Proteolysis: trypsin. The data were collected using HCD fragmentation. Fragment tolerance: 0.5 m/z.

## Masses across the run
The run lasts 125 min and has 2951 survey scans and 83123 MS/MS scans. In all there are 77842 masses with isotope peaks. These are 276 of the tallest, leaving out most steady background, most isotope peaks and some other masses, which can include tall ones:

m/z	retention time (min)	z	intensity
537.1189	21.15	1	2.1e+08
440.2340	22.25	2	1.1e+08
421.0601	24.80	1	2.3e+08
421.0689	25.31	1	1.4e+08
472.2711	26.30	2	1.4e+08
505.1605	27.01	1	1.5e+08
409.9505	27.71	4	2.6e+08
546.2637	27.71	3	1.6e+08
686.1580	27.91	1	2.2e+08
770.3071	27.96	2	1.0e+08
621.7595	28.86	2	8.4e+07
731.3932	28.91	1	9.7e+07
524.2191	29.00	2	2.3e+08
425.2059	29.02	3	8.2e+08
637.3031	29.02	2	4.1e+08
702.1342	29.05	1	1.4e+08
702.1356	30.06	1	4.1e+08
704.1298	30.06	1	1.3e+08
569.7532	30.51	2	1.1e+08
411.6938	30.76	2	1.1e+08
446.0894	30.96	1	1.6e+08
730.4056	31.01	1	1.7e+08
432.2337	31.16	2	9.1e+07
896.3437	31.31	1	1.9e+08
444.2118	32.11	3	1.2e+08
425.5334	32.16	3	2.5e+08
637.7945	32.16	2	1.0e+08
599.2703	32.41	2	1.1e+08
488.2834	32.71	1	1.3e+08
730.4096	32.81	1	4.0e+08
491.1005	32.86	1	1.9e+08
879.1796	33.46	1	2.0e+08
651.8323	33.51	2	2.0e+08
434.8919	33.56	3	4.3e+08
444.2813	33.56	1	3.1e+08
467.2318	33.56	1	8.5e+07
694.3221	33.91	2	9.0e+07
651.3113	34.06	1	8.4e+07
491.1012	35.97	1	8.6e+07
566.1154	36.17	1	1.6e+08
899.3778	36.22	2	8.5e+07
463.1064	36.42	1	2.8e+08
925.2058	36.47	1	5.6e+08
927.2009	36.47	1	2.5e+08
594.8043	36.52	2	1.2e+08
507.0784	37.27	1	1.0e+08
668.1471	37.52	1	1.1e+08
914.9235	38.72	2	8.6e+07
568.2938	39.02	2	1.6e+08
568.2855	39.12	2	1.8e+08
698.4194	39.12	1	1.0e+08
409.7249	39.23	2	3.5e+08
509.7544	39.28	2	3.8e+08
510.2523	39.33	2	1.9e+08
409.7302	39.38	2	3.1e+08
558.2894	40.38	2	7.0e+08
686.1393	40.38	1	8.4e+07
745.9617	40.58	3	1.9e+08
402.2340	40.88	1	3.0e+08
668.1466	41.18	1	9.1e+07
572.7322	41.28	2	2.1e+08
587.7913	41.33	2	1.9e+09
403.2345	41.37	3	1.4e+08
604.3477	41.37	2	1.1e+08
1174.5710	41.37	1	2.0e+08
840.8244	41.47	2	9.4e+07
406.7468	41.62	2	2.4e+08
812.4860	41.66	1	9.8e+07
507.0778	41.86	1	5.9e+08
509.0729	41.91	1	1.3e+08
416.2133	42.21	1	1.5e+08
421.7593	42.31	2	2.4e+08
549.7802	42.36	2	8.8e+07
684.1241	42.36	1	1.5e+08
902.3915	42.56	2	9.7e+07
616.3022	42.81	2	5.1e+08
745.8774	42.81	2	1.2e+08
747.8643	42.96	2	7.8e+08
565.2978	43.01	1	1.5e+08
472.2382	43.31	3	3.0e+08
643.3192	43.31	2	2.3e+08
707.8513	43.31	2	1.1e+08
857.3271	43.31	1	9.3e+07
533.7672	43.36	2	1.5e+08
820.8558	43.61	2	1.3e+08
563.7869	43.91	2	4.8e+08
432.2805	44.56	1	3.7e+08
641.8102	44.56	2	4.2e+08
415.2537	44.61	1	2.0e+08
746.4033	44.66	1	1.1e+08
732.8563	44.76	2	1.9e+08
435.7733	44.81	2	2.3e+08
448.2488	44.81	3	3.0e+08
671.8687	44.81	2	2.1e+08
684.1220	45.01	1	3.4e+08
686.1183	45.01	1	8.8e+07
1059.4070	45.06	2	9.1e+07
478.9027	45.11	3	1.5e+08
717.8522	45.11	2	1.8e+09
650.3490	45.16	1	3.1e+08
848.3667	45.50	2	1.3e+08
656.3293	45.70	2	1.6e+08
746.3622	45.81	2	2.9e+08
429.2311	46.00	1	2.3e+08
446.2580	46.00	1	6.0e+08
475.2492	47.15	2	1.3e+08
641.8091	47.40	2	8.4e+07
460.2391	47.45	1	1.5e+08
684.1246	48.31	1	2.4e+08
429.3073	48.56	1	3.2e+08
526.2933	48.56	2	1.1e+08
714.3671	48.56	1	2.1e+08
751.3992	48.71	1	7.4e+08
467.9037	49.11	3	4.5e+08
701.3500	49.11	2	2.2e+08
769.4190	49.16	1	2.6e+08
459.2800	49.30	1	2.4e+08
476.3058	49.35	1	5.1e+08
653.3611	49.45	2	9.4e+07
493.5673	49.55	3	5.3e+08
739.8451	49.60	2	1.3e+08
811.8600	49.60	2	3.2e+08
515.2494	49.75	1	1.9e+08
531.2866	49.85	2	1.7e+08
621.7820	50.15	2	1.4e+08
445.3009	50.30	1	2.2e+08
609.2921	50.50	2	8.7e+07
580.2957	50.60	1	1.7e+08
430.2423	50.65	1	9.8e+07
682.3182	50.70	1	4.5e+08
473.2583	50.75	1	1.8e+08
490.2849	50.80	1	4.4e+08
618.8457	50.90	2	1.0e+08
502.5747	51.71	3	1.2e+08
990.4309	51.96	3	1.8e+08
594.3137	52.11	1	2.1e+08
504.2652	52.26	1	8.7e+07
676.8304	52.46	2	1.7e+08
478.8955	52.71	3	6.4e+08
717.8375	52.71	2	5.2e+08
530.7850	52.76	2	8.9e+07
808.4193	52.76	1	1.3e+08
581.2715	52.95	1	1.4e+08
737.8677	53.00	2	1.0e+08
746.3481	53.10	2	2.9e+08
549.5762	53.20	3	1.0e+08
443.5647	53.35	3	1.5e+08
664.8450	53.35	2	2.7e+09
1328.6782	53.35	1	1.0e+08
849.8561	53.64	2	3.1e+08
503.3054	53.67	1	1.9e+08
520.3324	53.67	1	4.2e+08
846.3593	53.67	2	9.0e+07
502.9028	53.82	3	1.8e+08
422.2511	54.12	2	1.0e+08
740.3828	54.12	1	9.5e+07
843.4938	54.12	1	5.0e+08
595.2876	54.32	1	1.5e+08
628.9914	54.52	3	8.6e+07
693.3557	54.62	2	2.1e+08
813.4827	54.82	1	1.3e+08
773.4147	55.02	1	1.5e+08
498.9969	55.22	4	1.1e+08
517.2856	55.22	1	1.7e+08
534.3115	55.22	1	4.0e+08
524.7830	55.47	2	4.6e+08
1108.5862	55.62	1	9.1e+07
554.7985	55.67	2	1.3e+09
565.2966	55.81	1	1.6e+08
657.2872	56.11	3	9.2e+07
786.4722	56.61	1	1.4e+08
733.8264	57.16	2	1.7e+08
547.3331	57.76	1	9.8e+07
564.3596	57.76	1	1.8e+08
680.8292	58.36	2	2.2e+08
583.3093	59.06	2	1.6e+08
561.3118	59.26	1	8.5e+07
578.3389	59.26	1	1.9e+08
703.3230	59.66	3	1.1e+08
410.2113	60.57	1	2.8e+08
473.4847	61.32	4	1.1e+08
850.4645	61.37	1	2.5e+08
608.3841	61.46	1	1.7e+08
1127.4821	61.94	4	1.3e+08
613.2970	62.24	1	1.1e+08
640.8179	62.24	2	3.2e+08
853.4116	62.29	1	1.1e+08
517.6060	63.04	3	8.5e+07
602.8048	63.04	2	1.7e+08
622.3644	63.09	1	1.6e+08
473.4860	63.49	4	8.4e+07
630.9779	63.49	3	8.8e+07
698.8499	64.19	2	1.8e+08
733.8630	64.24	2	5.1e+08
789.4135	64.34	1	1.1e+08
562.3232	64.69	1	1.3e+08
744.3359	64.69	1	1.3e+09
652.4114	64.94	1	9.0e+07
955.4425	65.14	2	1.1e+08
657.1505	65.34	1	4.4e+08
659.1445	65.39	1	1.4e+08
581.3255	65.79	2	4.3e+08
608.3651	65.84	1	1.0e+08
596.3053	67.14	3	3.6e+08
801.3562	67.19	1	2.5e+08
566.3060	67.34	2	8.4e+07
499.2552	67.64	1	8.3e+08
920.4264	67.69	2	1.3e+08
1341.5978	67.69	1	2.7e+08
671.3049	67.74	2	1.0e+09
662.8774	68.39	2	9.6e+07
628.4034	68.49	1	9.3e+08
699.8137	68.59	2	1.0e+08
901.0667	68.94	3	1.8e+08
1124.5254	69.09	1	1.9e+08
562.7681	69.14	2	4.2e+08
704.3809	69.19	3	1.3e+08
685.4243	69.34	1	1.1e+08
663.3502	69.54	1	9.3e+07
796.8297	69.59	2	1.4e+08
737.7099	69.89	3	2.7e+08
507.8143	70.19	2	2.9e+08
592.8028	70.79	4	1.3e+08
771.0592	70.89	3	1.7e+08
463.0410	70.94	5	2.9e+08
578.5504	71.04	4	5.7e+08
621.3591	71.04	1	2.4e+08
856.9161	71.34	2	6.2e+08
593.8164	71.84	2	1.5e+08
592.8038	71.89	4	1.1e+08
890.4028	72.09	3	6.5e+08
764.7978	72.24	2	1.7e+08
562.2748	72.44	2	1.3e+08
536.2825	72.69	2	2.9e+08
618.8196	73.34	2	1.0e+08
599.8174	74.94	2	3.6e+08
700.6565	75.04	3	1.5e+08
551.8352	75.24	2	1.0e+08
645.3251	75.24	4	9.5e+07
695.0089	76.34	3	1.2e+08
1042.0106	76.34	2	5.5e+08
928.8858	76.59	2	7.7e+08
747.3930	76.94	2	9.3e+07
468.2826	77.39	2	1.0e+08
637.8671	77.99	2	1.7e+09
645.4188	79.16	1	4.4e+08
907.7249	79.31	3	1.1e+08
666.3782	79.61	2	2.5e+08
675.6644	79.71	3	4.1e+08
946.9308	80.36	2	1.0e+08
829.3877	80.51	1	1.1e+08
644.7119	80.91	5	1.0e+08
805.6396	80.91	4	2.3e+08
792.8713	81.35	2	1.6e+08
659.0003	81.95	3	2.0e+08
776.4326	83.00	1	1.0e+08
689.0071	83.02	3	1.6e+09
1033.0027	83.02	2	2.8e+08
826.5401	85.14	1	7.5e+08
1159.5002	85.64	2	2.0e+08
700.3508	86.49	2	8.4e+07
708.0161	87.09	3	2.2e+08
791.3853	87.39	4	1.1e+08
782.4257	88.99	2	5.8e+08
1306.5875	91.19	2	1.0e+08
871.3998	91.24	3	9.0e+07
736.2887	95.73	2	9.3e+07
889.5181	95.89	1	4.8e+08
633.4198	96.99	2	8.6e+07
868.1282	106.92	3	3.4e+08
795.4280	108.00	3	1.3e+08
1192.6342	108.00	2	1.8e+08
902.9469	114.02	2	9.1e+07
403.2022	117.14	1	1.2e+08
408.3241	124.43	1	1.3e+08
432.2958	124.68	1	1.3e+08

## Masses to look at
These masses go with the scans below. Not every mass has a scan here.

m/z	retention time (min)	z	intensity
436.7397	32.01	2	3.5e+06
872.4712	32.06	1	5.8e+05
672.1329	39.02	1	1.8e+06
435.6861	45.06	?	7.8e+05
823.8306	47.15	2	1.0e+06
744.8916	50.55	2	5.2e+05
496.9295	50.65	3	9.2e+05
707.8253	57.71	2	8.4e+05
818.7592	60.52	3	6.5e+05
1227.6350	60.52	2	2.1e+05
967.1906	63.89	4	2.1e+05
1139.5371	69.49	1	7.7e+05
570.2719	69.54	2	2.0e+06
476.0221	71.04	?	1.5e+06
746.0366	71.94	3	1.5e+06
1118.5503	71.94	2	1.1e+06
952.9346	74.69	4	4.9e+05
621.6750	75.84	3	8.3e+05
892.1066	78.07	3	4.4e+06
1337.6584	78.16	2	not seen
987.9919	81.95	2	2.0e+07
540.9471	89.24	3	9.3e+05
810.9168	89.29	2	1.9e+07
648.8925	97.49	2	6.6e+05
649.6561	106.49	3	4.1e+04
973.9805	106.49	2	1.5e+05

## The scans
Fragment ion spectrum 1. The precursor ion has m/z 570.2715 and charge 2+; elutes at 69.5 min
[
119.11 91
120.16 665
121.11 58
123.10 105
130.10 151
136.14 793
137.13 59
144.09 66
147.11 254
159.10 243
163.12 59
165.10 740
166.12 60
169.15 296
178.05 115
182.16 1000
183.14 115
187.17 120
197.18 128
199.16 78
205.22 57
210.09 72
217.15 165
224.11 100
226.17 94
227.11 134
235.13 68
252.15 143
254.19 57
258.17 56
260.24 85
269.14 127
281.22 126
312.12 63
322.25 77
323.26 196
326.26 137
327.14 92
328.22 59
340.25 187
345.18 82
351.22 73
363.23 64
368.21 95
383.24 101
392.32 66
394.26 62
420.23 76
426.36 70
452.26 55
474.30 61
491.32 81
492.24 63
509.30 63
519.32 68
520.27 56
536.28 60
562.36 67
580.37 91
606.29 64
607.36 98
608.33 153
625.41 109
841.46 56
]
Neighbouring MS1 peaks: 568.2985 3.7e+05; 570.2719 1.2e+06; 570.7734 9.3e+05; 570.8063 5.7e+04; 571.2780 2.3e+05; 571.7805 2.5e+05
Top hit: NGPVEGAFSVY
Estimated probability: 99%
Could also be: -
Assigned peaks: 120.16 = immonium F, 136.14 = immonium Y, 144.09 = a2, 165.10 = y1-NH3, 182.16 = y1, 252.15 = b3-NH3, 269.14 = b3, 281.22 = y2, 340.25 = a4, 351.22 = b4-NH3, 368.21 = y3 or b4, 536.28 = b6-H2O, 607.36 = b7-H2O, 608.33 = b7-NH3, 625.41 = b7, 841.46 = b9-H2O

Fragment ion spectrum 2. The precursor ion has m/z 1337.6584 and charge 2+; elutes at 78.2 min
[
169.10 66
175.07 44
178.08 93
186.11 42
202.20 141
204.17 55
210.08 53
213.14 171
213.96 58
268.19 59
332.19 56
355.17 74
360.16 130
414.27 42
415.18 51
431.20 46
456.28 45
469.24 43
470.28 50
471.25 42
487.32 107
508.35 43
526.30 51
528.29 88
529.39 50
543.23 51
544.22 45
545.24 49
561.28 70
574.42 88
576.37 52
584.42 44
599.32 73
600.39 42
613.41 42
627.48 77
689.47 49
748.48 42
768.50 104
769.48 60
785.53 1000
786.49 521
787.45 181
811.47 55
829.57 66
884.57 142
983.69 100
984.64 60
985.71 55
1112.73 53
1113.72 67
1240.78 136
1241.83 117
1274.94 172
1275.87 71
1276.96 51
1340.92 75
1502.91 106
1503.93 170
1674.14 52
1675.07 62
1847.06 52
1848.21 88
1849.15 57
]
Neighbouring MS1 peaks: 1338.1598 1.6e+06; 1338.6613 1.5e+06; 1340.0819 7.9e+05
Top hit: SNPDFPAVSSGIYVQEVVPNSPSQR
Estimated probability: 99%
Could also be: -
Assigned peaks: 202.20 = b2, 414.27 = b4, 470.28 = y4-NH3, 487.32 = y4, 543.23 = b5-H2O, 561.28 = b5, 574.42 = y5, 768.50 = y7-NH3, 769.48 = y7-NH3 M+1, 785.53 = y7, 786.49 = y7 M+1, 811.47 = b8-NH3, 884.57 = y8, 983.69 = y9, 1112.73 = y10, 1240.78 = y11, 1241.83 = y11 M+1, 1502.91 = y13, 1847.06 = y17

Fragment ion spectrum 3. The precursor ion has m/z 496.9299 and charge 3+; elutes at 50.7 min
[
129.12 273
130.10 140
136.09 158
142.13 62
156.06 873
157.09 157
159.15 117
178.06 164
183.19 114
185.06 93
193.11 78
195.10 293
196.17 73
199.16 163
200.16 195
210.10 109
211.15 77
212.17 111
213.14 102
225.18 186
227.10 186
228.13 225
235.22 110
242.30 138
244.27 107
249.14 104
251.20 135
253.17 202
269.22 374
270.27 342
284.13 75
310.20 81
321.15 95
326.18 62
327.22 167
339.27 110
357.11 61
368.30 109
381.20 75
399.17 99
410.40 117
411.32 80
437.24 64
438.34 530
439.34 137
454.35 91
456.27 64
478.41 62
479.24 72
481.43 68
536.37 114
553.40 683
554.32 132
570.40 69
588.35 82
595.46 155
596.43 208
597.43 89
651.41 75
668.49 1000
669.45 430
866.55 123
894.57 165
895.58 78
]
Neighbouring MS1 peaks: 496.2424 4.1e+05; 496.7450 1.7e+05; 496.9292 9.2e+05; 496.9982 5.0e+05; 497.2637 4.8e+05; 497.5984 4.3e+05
Top hit: RLPADDPEVQVLH
Estimated probability: 99%
Could also be: -
Assigned peaks: 129.12 = a1, 156.06 = y1, 242.30 = a2, 251.20 = y2-H2O, 269.22 = y2, 339.27 = a3, 368.30 = y3, 410.40 = a4, 438.34 = b4, 439.34 = b4 M+1, 478.41 = y4-H2O, 479.24 = y4-NH3, 536.37 = b5-NH3, 553.40 = b5, 554.32 = b5 M+1, 595.46 = y5, 651.41 = b6-NH3, 668.49 = b6, 669.45 = b6 M+1, 894.57 = b8, 895.58 = b8 M+1

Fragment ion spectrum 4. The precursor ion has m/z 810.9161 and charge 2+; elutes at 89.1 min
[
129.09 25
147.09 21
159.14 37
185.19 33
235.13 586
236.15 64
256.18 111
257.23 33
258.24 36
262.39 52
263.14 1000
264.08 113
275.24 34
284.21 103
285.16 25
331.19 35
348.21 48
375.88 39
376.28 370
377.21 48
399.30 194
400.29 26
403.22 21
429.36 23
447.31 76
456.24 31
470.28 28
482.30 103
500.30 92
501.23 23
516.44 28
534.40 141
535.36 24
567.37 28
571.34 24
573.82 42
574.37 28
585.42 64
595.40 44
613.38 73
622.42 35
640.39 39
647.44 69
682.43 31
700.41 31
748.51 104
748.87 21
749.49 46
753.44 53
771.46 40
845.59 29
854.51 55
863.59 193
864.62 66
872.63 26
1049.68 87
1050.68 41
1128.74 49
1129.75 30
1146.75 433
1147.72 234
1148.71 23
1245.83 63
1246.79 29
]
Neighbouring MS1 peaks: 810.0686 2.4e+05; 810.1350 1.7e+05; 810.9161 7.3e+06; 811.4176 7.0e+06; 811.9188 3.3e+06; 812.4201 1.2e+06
Top hit: DFIVPWDTLSATQK
Estimated probability: 98%
Could also be: -
Assigned peaks: 147.09 = y1, 159.14 = immonium W, 235.13 = a2, 258.24 = y2-NH3, 263.14 = b2, 275.24 = y2, 348.21 = a3, 376.28 = y3 or b3, 429.36 = y4-H2O, 534.40 = y5, 535.36 = y5 M+1, 647.44 = y6, 748.51 = y7, 863.59 = y8, 864.62 = y8 M+1, 1049.68 = y9, 1050.68 = y9 M+1, 1128.74 = y10-H2O, 1129.75 = y10-H2O M+1, 1146.75 = y10, 1147.72 = y10 M+1

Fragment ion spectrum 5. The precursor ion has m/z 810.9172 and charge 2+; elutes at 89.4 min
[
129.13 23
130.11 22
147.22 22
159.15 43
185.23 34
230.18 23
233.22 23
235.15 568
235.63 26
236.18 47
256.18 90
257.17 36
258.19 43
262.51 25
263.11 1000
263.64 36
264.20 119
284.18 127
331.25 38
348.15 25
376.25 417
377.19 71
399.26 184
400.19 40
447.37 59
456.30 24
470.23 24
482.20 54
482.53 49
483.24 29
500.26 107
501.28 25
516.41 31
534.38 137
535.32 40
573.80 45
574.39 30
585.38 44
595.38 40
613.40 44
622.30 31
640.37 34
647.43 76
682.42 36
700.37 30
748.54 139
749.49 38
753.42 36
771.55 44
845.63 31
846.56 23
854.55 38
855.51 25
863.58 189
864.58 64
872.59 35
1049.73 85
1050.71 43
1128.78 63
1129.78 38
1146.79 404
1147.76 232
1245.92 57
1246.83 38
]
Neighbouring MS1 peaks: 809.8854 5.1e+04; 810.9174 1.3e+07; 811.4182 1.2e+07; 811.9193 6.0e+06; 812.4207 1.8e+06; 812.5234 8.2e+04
The same precursor as scan 4 and at about the same time. The peaks in common include that scan's b2, y1, y5, y6, y7, y8, y9 and y10.
Top hit: DFIVPWDTLSATQK
Estimated probability: 98%
Could also be: -
Assigned peaks: 129.13 = y1-H2O, 147.22 = y1, 159.15 = immonium W, 235.15 = a2, 258.19 = y2-NH3, 263.11 = b2, 348.15 = a3, 376.25 = y3 or b3, 534.38 = y5, 535.32 = y5 M+1, 647.43 = y6, 748.54 = y7, 749.49 = y7 M+1, 863.58 = y8, 864.58 = y8 M+1, 1049.73 = y9, 1050.71 = y9 M+1, 1128.78 = y10-H2O, 1146.79 = y10, 1147.76 = y10 M+1

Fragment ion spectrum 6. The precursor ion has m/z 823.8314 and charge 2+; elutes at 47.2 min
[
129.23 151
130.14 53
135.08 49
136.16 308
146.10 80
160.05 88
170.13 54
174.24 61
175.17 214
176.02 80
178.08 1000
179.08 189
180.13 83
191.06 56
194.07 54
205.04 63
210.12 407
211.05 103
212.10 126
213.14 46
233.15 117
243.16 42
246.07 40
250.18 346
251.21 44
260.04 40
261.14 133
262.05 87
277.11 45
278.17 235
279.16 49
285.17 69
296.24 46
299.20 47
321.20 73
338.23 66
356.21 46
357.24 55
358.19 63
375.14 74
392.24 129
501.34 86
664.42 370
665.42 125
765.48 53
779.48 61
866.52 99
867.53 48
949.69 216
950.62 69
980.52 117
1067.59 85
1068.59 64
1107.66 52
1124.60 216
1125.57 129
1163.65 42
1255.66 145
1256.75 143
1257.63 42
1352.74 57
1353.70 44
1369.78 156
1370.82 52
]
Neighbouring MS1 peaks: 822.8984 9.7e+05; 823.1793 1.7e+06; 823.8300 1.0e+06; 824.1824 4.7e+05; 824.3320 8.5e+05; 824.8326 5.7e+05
Top hit: NYNMGSNSDYYYR
Estimated probability: 99%
Could also be: -
Assigned peaks: 136.16 = immonium Y, 175.17 = y1, 250.18 = a2, 261.14 = b2-NH3, 278.17 = b2, 321.20 = y2-NH3, 338.23 = y2, 375.14 = b3-NH3, 392.24 = b3, 501.34 = y3, 664.42 = y4, 665.42 = y4 M+1, 779.48 = y5, 866.52 = y6, 867.53 = y6 M+1, 980.52 = y7, 1067.59 = y8, 1068.59 = y8 M+1, 1107.66 = y9-NH3, 1124.60 = y9, 1125.57 = y9 M+1, 1255.66 = y10, 1256.75 = y10 M+1, 1352.74 = y11-NH3, 1353.70 = y11-NH3 M+1, 1369.78 = y11, 1370.82 = y11 M+1

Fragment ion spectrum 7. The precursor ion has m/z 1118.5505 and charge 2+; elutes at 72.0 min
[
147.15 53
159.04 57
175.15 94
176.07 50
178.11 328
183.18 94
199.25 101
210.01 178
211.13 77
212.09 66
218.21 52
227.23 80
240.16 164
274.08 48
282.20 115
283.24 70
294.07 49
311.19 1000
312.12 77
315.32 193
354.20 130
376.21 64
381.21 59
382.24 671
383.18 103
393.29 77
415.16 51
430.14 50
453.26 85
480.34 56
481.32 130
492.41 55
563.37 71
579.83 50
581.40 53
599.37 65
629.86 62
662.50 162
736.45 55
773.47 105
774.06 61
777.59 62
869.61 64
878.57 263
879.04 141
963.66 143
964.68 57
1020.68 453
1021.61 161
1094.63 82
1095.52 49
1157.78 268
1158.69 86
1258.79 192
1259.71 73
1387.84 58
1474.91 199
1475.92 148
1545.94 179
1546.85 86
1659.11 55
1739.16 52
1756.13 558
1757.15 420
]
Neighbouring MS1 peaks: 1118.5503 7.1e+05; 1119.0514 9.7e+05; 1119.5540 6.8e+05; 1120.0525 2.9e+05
Top hit: (pyro)-QQAAVPLASETHGGEDVAVFAR
Estimated probability: 99%
Could also be: -
Assigned peaks: 175.15 = y1, 240.16 = b2, 294.07 = b3-NH3, 311.19 = b3, 354.20 = a4, 376.21 = y3-NH3, 382.24 = b4, 383.18 = b4 M+1, 393.29 = y3, 453.26 = a5, 481.32 = b5, 492.41 = y4, 563.37 = y5, 629.86 = y12++, 662.50 = y6, 773.47 = y15++, 777.59 = y7, 869.61 = y17-H2O++, 878.57 = y17++, 963.66 = y9, 964.68 = y9 M+1, 1020.68 = y10, 1021.61 = y10 M+1, 1157.78 = y11, 1158.69 = y11 M+1, 1258.79 = y12, 1259.71 = y12 M+1, 1387.84 = y13, 1474.91 = y14, 1475.92 = y14 M+1, 1545.94 = y15, 1546.85 = y15 M+1, 1659.11 = y16, 1739.16 = y17-NH3, 1756.13 = y17, 1757.15 = y17 M+1

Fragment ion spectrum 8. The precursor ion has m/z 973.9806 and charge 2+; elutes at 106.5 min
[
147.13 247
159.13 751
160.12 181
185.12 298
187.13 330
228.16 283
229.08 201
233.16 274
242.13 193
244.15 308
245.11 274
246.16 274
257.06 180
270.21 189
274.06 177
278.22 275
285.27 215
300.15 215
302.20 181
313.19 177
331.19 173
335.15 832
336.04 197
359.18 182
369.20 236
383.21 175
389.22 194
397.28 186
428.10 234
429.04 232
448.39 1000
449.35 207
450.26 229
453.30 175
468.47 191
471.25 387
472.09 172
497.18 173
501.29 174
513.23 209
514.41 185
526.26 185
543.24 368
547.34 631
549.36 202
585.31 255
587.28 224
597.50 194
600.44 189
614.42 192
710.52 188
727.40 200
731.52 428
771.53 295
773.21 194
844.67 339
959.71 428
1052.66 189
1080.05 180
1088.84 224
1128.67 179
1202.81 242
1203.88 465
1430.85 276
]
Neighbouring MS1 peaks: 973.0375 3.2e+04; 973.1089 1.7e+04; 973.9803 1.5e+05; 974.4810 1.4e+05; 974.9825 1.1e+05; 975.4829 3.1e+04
Top hit: ADGSWDLNEDLALVLGMK
Estimated probability: 99%
Could also be: -
Assigned peaks: 147.13 = y1, 187.13 = b2, 244.15 = b3, 278.22 = y2, 313.19 = b4-H2O, 331.19 = b4, 335.15 = y3, 448.39 = y4, 449.35 = y4 M+1, 547.34 = y5, 614.42 = b6-H2O, 727.40 = b7-H2O, 731.52 = y7, 844.67 = y8, 959.71 = y9, 1088.84 = y10, 1202.81 = y11, 1430.85 = y13

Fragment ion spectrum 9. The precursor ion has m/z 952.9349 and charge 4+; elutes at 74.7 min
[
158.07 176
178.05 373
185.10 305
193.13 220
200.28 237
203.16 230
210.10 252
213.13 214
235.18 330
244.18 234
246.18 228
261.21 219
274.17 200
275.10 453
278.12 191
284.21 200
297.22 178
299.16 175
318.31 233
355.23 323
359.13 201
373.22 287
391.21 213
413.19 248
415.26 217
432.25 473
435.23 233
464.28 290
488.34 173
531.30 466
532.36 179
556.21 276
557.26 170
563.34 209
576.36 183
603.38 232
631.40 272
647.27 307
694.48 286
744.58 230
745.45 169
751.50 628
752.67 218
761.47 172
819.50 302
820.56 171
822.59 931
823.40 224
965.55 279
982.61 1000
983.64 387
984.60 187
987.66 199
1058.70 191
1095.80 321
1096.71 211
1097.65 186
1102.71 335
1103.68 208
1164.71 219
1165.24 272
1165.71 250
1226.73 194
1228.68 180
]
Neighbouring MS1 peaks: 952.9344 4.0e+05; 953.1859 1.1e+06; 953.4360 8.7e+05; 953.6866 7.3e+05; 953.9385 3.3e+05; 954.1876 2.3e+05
Top hit: ETC(cam)NC(cam)LYNINAKPGEPHLIDQDMLC(cam)AGYVNGNK
Estimated probability: 90%
Could also be: -
Assigned peaks: 203.16 = a2, 213.13 = b2-H2O, 261.21 = y2, 318.31 = y3, 373.22 = b3-H2O, 391.21 = b3, 415.26 = y4-NH3, 432.25 = y4, 488.34 = b4-NH3, 531.30 = y5, 532.36 = y5 M+1, 647.27 = b5-H2O, 694.48 = y6, 744.58 = y20+++, 751.50 = y7, 752.67 = y7 M+1, 819.50 = y22+++, 822.59 = y8, 823.40 = y8 M+1, 965.55 = y9-NH3 or y17-H2O++, 982.61 = y9, 983.64 = y9 M+1, 1095.80 = y10, 1096.71 = y10 M+1, 1164.71 = y21++ or b30+++, 1226.73 = y11, 1228.68 = y22++

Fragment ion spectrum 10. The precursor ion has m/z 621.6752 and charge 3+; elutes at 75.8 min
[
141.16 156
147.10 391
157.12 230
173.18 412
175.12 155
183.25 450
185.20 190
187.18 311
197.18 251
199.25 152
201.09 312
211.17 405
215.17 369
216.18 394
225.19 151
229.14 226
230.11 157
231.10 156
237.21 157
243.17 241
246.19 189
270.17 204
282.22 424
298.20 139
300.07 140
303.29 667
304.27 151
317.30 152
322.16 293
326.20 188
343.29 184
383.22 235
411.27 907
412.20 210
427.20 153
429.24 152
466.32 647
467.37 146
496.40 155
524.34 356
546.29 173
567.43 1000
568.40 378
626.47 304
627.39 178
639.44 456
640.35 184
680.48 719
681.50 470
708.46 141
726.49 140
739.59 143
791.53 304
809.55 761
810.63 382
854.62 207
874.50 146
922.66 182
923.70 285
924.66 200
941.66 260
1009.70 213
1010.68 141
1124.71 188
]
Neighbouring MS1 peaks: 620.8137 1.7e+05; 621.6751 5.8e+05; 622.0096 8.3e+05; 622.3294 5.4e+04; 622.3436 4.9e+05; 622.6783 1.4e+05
Top hit: SKPLAEIDSIELTYGVK
Estimated probability: 99%
Could also be: -
Assigned peaks: 147.10 = y1, 157.12 = b3++, 199.25 = b2-NH3, 216.18 = b2, 246.19 = y2, 303.29 = y3, 466.32 = y4, 467.37 = y4 M+1, 496.40 = y9-H2O++, 567.43 = y5, 568.40 = y5 M+1, 626.47 = b6, 680.48 = y6, 739.59 = b7, 809.55 = y7, 810.63 = y7 M+1, 854.62 = b8, 922.66 = y8, 941.66 = b9, 1009.70 = y9, 1010.68 = y9 M+1, 1124.71 = y10

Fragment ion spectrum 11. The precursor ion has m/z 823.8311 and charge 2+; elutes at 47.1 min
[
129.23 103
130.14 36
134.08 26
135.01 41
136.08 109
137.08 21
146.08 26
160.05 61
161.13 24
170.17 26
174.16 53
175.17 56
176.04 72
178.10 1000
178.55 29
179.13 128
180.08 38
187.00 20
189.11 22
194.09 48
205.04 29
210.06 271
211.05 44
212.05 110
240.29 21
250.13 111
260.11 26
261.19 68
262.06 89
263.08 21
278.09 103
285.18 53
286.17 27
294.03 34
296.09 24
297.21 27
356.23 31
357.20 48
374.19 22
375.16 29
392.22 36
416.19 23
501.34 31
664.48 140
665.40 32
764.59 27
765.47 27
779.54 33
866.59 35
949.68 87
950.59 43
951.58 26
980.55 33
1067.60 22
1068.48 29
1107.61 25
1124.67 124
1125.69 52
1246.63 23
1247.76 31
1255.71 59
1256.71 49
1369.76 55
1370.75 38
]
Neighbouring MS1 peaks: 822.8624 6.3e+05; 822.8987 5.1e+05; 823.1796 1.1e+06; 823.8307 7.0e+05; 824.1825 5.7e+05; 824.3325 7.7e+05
The same precursor as scan 6 and at about the same time. Shared peaks include scan 6's y4, y5, y6, y7, y8, y9, y10 and y11.
Top hit: NYNMGSNSDYYYR
Estimated probability: 99%
Could also be: -
Assigned peaks: 136.08 = immonium Y, 175.17 = y1, 250.13 = a2, 261.19 = b2-NH3, 278.09 = b2, 392.22 = b3, 501.34 = y3, 664.48 = y4, 665.40 = y4 M+1, 779.54 = y5, 866.59 = y6, 980.55 = y7, 1067.60 = y8, 1107.61 = y9-NH3, 1124.67 = y9, 1125.69 = y9 M+1, 1255.71 = y10, 1256.71 = y10 M+1, 1369.76 = y11, 1370.75 = y11 M+1

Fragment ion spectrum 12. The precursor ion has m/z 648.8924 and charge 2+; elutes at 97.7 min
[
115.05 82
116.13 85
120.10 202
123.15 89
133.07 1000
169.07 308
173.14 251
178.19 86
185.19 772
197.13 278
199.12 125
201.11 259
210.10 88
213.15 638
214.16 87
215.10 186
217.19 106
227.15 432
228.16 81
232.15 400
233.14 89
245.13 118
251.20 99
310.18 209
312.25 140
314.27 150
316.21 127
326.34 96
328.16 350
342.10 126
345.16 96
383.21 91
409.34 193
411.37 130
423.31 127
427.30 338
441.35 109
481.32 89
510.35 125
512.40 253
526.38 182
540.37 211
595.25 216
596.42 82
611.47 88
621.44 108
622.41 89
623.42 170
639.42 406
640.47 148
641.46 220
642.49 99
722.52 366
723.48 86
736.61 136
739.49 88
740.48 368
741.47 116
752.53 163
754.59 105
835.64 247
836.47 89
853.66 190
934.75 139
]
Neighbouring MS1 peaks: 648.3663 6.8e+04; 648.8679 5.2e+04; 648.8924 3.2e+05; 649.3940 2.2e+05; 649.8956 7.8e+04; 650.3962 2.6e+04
Top hit: VLTPETVLVLVN
Estimated probability: 99%
Could also be: -
Assigned peaks: 115.05 = y1-H2O, 116.13 = y1-NH3, 133.07 = y1, 185.19 = a2, 213.15 = b2, 232.15 = y2, 314.27 = b3, 345.16 = y3, 411.37 = b4, 427.30 = y4-NH3, 512.40 = a5, 540.37 = b5, 623.42 = b6-H2O, 641.46 = b6, 642.49 = b6 M+1, 722.52 = b7-H2O, 723.48 = b7-H2O M+1, 739.49 = y7-H2O, 740.48 = b7, 741.47 = b7 M+1, 835.64 = b8-H2O, 836.47 = b8-H2O M+1, 853.66 = b8

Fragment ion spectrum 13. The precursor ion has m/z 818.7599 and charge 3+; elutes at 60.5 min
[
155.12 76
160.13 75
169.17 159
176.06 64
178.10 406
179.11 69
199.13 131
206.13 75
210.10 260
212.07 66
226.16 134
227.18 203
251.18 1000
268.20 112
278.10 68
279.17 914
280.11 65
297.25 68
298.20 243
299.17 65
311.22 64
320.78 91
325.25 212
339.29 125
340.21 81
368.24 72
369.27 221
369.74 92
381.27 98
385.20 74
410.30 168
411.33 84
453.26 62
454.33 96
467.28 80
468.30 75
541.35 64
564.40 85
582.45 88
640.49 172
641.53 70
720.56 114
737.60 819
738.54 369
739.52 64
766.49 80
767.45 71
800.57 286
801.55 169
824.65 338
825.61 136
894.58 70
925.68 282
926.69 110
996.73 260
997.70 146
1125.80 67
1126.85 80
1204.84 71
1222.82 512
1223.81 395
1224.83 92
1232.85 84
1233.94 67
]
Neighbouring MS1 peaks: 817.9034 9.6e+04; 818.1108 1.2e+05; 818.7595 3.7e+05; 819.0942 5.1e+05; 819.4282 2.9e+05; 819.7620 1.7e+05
Top hit: GAPVQESPQPGLAPEATSPPASPLR
Estimated probability: 99%
Could also be: -
Assigned peaks: 226.16 = b3, 320.78 = y6++, 325.25 = b4, 453.26 = b5, 564.40 = b6-H2O, 582.45 = b6, 640.49 = y6, 641.53 = y6 M+1, 720.56 = y7-NH3, 737.60 = y7, 738.54 = y7 M+1, 766.49 = b8, 824.65 = y8, 825.61 = y8 M+1, 894.58 = b9, 925.68 = y9, 926.69 = y9 M+1, 996.73 = y10, 997.70 = y10 M+1, 1125.80 = y11, 1222.82 = y12, 1223.81 = y12 M+1, 1232.85 = b13, 1233.94 = b13 M+1

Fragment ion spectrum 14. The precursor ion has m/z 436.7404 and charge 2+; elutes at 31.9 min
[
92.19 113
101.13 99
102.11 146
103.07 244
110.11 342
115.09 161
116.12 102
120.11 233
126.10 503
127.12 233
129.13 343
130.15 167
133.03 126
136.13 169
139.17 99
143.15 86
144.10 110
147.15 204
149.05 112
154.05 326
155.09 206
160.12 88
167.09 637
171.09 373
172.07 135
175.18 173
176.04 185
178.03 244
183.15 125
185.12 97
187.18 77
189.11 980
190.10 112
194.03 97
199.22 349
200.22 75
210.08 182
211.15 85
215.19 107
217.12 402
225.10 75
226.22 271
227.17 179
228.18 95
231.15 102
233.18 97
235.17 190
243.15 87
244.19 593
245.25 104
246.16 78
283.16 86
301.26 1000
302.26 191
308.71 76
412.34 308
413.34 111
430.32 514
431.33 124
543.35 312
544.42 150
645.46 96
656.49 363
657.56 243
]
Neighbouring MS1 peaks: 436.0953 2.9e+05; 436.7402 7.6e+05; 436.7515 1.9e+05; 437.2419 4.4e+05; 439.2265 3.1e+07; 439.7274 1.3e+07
Top hit: SEIIEGPK
Estimated probability: 99%
Could also be: -
Assigned peaks: 129.13 = y1-H2O, 147.15 = y1, 189.11 = a2, 217.12 = b2, 226.22 = y2-H2O, 244.19 = y2, 283.16 = y3-H2O, 301.26 = y3, 430.32 = y4, 431.33 = y4 M+1, 543.35 = y5, 544.42 = y5 M+1, 656.49 = y6

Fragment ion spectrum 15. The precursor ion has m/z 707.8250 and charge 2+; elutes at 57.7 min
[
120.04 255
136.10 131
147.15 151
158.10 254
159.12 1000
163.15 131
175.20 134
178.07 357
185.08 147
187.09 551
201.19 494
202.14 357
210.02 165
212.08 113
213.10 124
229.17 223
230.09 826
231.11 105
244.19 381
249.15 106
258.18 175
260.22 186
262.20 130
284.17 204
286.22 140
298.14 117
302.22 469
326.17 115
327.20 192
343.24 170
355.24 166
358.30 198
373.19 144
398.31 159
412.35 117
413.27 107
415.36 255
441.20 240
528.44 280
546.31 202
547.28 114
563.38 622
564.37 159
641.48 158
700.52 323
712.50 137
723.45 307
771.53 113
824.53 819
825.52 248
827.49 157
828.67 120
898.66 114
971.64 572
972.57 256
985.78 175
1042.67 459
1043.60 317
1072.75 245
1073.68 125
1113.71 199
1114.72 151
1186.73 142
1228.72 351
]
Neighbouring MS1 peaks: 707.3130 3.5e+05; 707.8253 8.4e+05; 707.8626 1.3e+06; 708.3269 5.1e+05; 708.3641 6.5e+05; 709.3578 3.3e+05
Top hit: SVDAAFTC(cam)PGFSR
Estimated probability: 99%
Could also be: -
Assigned peaks: 159.12 = a2, 175.20 = y1, 187.09 = b2, 262.20 = y2, 284.17 = b3-H2O, 302.22 = b3, 355.24 = b4-H2O, 373.19 = b4, 563.38 = y5, 564.37 = y5 M+1, 723.45 = y6, 824.53 = y7, 825.52 = y7 M+1, 971.64 = y8, 972.57 = y8 M+1, 1042.67 = y9, 1043.60 = y9 M+1, 1113.71 = y10, 1114.72 = y10 M+1, 1228.72 = y11

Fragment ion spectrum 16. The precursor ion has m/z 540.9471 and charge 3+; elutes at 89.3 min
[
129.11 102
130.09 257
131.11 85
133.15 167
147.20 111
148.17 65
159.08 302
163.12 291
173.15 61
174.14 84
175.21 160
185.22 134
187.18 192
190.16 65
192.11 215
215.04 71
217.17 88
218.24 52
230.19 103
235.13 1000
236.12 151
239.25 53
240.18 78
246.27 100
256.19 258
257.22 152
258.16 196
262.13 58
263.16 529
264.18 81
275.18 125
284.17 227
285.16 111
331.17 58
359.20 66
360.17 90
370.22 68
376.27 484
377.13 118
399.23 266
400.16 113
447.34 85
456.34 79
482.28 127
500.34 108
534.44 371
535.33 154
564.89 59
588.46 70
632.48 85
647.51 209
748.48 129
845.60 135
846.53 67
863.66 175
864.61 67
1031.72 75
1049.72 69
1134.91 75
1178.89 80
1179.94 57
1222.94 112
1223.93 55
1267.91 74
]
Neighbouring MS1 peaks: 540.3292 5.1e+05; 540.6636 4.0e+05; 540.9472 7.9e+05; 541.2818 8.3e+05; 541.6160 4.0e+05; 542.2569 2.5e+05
The same neutral mass as scan 5, at another charge and at about the same time. The peaks in common include that scan's b2, y1, y5, y6, y7 and y9.
Top hit: DFIVPWDTLSATQK
Estimated probability: 99%
Could also be: -
Assigned peaks: 129.11 = y1-H2O, 130.09 = y1-NH3, 147.20 = y1, 159.08 = immonium W, 235.13 = a2, 258.16 = y2-NH3, 263.16 = b2, 275.18 = y2, 376.27 = y3 or b3, 447.34 = y4, 534.44 = y5, 535.33 = y5 M+1, 564.89 = y10-H2O++, 647.51 = y6, 748.48 = y7, 1049.72 = y9

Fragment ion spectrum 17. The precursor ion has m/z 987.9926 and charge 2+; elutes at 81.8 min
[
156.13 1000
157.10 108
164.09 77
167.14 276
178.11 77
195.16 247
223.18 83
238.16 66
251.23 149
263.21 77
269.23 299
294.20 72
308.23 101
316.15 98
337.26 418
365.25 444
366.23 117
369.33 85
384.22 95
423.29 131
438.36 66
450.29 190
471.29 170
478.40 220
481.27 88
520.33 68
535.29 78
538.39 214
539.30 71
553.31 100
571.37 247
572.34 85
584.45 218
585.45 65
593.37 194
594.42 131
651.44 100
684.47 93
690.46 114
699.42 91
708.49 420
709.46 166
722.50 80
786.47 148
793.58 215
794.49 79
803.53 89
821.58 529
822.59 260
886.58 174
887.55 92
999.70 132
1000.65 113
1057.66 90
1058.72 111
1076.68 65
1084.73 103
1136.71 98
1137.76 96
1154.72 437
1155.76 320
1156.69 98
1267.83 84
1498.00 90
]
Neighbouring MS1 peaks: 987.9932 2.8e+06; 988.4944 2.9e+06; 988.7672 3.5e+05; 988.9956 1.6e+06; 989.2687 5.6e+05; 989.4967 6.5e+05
Top hit: AVGHLDDLPGTLSDLSDLH
Estimated probability: 99%
Could also be: -
Assigned peaks: 156.13 = y1, 251.23 = y2-H2O, 269.23 = y2, 337.26 = a4, 365.25 = b4, 384.22 = y3, 450.29 = a5, 471.29 = y4, 478.40 = b5, 520.33 = y10-H2O++, 584.45 = y5, 585.45 = y5 M+1, 593.37 = b6, 690.46 = b7-H2O, 699.42 = y6, 708.49 = b7, 709.46 = b7 M+1, 786.47 = y7, 793.58 = a8, 803.53 = b8-H2O, 821.58 = b8, 822.59 = b8 M+1, 1057.66 = y10, 1058.72 = b11-H2O, 1076.68 = b11, 1136.71 = y11-H2O, 1154.72 = y11, 1155.76 = y11 M+1, 1267.83 = y12

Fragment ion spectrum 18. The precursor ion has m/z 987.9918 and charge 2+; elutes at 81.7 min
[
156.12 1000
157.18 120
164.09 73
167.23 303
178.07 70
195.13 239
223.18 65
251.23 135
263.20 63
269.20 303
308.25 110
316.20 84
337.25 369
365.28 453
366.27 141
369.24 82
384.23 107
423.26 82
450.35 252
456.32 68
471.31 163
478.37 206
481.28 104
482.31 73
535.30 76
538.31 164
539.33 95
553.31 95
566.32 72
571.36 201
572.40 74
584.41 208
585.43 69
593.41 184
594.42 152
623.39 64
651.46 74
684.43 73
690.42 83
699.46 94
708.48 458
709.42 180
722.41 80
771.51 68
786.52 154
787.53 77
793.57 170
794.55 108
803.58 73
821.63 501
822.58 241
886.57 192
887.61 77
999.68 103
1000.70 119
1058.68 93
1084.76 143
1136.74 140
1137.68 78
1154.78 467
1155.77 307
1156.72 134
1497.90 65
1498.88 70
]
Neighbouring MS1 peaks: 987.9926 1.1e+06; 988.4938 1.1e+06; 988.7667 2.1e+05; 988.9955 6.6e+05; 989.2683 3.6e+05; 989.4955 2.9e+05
The same precursor as scan 17 and at about the same time. Shared peaks include that scan's y1, y2, y3, y4, y5, y6, y7 and y11.
Top hit: AVGHLDDLPGTLSDLSDLH
Estimated probability: 99%
Could also be: -
Assigned peaks: 156.12 = y1, 251.23 = y2-H2O, 269.20 = y2, 337.25 = a4, 365.28 = b4, 384.23 = y3, 450.35 = a5, 471.31 = y4, 478.37 = b5, 566.32 = y5-H2O, 584.41 = y5, 585.43 = y5 M+1, 593.41 = b6, 690.42 = b7-H2O, 699.46 = y6, 708.48 = b7, 709.42 = b7 M+1, 786.52 = y7, 787.53 = y7 M+1, 793.57 = a8, 803.58 = b8-H2O, 821.63 = b8, 822.58 = b8 M+1, 1000.70 = y9, 1058.68 = b11-H2O, 1136.74 = y11-H2O, 1137.68 = y11-H2O M+1, 1154.78 = y11, 1155.77 = y11 M+1, 1497.90 = y14, 1498.88 = y14 M+1

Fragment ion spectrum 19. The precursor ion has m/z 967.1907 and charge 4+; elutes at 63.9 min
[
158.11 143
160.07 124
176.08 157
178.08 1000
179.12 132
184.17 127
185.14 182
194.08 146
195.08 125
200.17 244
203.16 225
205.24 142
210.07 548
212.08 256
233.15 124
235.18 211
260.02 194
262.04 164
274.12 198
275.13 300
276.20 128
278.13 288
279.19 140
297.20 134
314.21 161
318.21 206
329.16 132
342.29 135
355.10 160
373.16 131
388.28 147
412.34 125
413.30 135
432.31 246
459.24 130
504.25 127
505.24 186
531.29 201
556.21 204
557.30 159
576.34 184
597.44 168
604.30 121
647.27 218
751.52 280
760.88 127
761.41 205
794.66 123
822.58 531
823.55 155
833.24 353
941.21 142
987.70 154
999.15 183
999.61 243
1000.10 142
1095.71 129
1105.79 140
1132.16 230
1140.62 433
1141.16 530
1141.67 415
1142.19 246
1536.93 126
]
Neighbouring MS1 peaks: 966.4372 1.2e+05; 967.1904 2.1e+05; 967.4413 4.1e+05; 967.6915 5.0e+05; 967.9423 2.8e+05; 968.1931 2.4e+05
Top hit: no peptide assigned

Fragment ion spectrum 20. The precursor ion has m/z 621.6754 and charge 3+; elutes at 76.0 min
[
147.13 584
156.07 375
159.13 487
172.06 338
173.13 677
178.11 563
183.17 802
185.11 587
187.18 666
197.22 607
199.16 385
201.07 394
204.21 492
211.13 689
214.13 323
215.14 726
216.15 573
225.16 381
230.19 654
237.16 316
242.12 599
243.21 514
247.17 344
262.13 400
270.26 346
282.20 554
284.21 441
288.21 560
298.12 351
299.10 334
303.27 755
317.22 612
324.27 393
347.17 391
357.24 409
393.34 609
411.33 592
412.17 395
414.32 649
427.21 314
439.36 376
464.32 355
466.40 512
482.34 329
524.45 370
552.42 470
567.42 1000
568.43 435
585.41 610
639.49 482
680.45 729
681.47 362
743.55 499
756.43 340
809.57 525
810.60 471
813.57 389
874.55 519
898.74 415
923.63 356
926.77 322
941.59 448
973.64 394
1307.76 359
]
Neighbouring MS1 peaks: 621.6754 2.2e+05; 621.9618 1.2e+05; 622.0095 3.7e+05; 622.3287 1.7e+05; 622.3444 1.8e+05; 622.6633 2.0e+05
The same precursor as scan 10 and at about the same time. Recurring here: that scan's b9, y1, y3, y4, y5 and y6.
Top hit: SKPLAEIDSIELTYGVK
Estimated probability: 99%
Could also be: -
Assigned peaks: 147.13 = y1, 303.27 = y3, 466.40 = y4, 567.42 = y5, 568.43 = y5 M+1, 680.45 = y6, 681.47 = y6 M+1, 809.57 = y7 or b15++, 941.59 = b9

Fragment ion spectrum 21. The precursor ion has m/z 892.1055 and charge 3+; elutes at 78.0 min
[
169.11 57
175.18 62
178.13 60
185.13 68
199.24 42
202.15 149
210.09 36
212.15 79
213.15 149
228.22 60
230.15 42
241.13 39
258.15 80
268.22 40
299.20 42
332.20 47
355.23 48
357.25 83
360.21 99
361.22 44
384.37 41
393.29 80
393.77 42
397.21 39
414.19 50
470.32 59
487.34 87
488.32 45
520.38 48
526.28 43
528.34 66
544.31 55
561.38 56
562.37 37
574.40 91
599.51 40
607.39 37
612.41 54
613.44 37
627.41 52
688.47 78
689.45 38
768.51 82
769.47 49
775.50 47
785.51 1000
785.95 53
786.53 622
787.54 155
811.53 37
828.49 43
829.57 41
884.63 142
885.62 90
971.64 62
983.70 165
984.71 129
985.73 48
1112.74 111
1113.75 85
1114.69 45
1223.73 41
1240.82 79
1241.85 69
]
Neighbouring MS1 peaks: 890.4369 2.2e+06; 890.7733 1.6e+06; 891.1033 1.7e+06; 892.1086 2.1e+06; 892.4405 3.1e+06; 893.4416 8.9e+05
The same neutral mass as scan 2, at another charge and at about the same time. The peaks in common include scan 2's b5, y4, y5, y7, y8, y9, y10 and y11.
Top hit: SNPDFPAVSSGIYVQEVVPNSPSQR
Estimated probability: 99%
Could also be: -
Assigned peaks: 175.18 = y1, 185.13 = b2-NH3, 202.15 = b2, 299.20 = b3, 397.21 = b4-NH3, 414.19 = b4, 470.32 = y4-NH3, 487.34 = y4, 544.31 = b5-NH3, 561.38 = b5, 574.40 = y5, 688.47 = y6, 689.45 = y6 M+1, 768.51 = y7-NH3, 769.47 = y7-NH3 M+1, 785.51 = y7, 811.53 = b8-NH3, 828.49 = b8, 884.63 = y8, 885.62 = y8 M+1, 983.70 = y9, 984.71 = y9 M+1, 1112.74 = y10, 1113.75 = y10 M+1, 1223.73 = y11-NH3, 1240.82 = y11

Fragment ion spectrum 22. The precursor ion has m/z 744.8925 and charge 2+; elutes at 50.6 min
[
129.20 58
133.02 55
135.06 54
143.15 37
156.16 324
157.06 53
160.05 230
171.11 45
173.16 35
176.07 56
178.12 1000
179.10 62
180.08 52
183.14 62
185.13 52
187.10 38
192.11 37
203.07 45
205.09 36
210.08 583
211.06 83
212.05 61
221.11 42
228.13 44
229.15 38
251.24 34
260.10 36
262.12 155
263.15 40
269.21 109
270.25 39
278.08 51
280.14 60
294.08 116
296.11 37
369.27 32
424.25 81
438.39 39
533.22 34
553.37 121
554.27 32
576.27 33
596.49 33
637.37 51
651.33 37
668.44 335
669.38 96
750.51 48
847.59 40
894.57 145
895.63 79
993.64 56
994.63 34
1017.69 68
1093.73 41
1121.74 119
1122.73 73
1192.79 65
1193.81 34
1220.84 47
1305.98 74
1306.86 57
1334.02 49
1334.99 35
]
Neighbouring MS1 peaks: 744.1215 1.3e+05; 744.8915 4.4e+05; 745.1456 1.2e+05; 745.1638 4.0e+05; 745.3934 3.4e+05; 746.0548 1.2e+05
The same neutral mass as scan 3, in a different charge state and at about the same time. The peaks in common include scan 3's b4, b5, b6, b8, y1 and y2.
Top hit: RLPADDPEVQVLH
Estimated probability: 99%
Could also be: -
Assigned peaks: 129.20 = a1, 156.16 = y1, 251.24 = y2-H2O, 269.21 = y2, 270.25 = b2, 438.39 = b4, 553.37 = b5, 554.27 = b5 M+1, 651.33 = b6-NH3, 668.44 = b6, 669.38 = b6 M+1, 894.57 = b8, 895.63 = b8 M+1, 993.64 = b9, 994.63 = b9 M+1, 1093.73 = a10, 1121.74 = b10, 1192.79 = a11, 1220.84 = b11

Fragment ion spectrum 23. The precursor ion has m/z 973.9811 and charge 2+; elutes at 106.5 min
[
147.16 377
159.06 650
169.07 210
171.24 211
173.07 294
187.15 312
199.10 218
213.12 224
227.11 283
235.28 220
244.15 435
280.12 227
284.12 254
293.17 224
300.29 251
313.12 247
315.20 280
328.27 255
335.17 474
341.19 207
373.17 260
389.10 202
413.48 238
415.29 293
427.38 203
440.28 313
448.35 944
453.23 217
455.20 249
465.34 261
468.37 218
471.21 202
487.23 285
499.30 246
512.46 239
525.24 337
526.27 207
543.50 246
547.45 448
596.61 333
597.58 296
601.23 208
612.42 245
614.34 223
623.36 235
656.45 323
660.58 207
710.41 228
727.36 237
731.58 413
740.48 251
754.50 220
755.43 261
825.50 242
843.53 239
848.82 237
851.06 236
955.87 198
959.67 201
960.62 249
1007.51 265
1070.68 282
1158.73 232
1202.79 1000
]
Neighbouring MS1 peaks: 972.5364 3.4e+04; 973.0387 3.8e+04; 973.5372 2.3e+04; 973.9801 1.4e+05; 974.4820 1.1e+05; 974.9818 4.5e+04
The same precursor as scan 8 and at about the same time. Shared peaks include that scan's b3, y1, y3, y4, y5, y7, y9 and y11.
Top hit: ADGSWDLNEDLALVLGMK
Estimated probability: 99%
Could also be: -
Assigned peaks: 147.16 = y1, 169.07 = b2-H2O, 187.15 = b2, 244.15 = b3, 313.12 = b4-H2O, 335.17 = y3, 448.35 = y4, 499.30 = b5-H2O, 547.45 = y5, 614.34 = b6-H2O, 660.58 = y6, 727.36 = b7-H2O, 731.58 = y7, 959.67 = y9, 1070.68 = y10-H2O, 1202.79 = y11

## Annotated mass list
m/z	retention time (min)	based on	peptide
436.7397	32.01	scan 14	SEIIEGPK
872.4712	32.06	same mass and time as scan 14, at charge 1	SEIIEGPK
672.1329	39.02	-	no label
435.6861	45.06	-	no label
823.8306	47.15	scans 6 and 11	NYNMGSNSDYYYR
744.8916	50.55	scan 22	RLPADDPEVQVLH
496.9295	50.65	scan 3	RLPADDPEVQVLH
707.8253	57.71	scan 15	SVDAAFTC(cam)PGFSR
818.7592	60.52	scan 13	GAPVQESPQPGLAPEATSPPASPLR
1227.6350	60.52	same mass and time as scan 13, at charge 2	GAPVQESPQPGLAPEATSPPASPLR
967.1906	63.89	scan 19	no label
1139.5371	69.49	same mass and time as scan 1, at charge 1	NGPVEGAFSVY
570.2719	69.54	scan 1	NGPVEGAFSVY
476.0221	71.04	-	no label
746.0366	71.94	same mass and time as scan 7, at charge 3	(pyro)-QQAAVPLASETHGGEDVAVFAR
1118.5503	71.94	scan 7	(pyro)-QQAAVPLASETHGGEDVAVFAR
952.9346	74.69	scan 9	ETC(cam)NC(cam)LYNINAKPGEPHLIDQDMLC(cam)AGYVNGNK
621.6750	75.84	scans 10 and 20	SKPLAEIDSIELTYGVK
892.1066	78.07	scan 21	SNPDFPAVSSGIYVQEVVPNSPSQR
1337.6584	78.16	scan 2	SNPDFPAVSSGIYVQEVVPNSPSQR
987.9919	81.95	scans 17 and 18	AVGHLDDLPGTLSDLSDLH
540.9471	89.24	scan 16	DFIVPWDTLSATQK
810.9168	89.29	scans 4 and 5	DFIVPWDTLSATQK
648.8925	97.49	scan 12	VLTPETVLVLVN
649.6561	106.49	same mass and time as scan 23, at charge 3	ADGSWDLNEDLALVLGMK
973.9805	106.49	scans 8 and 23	ADGSWDLNEDLALVLGMK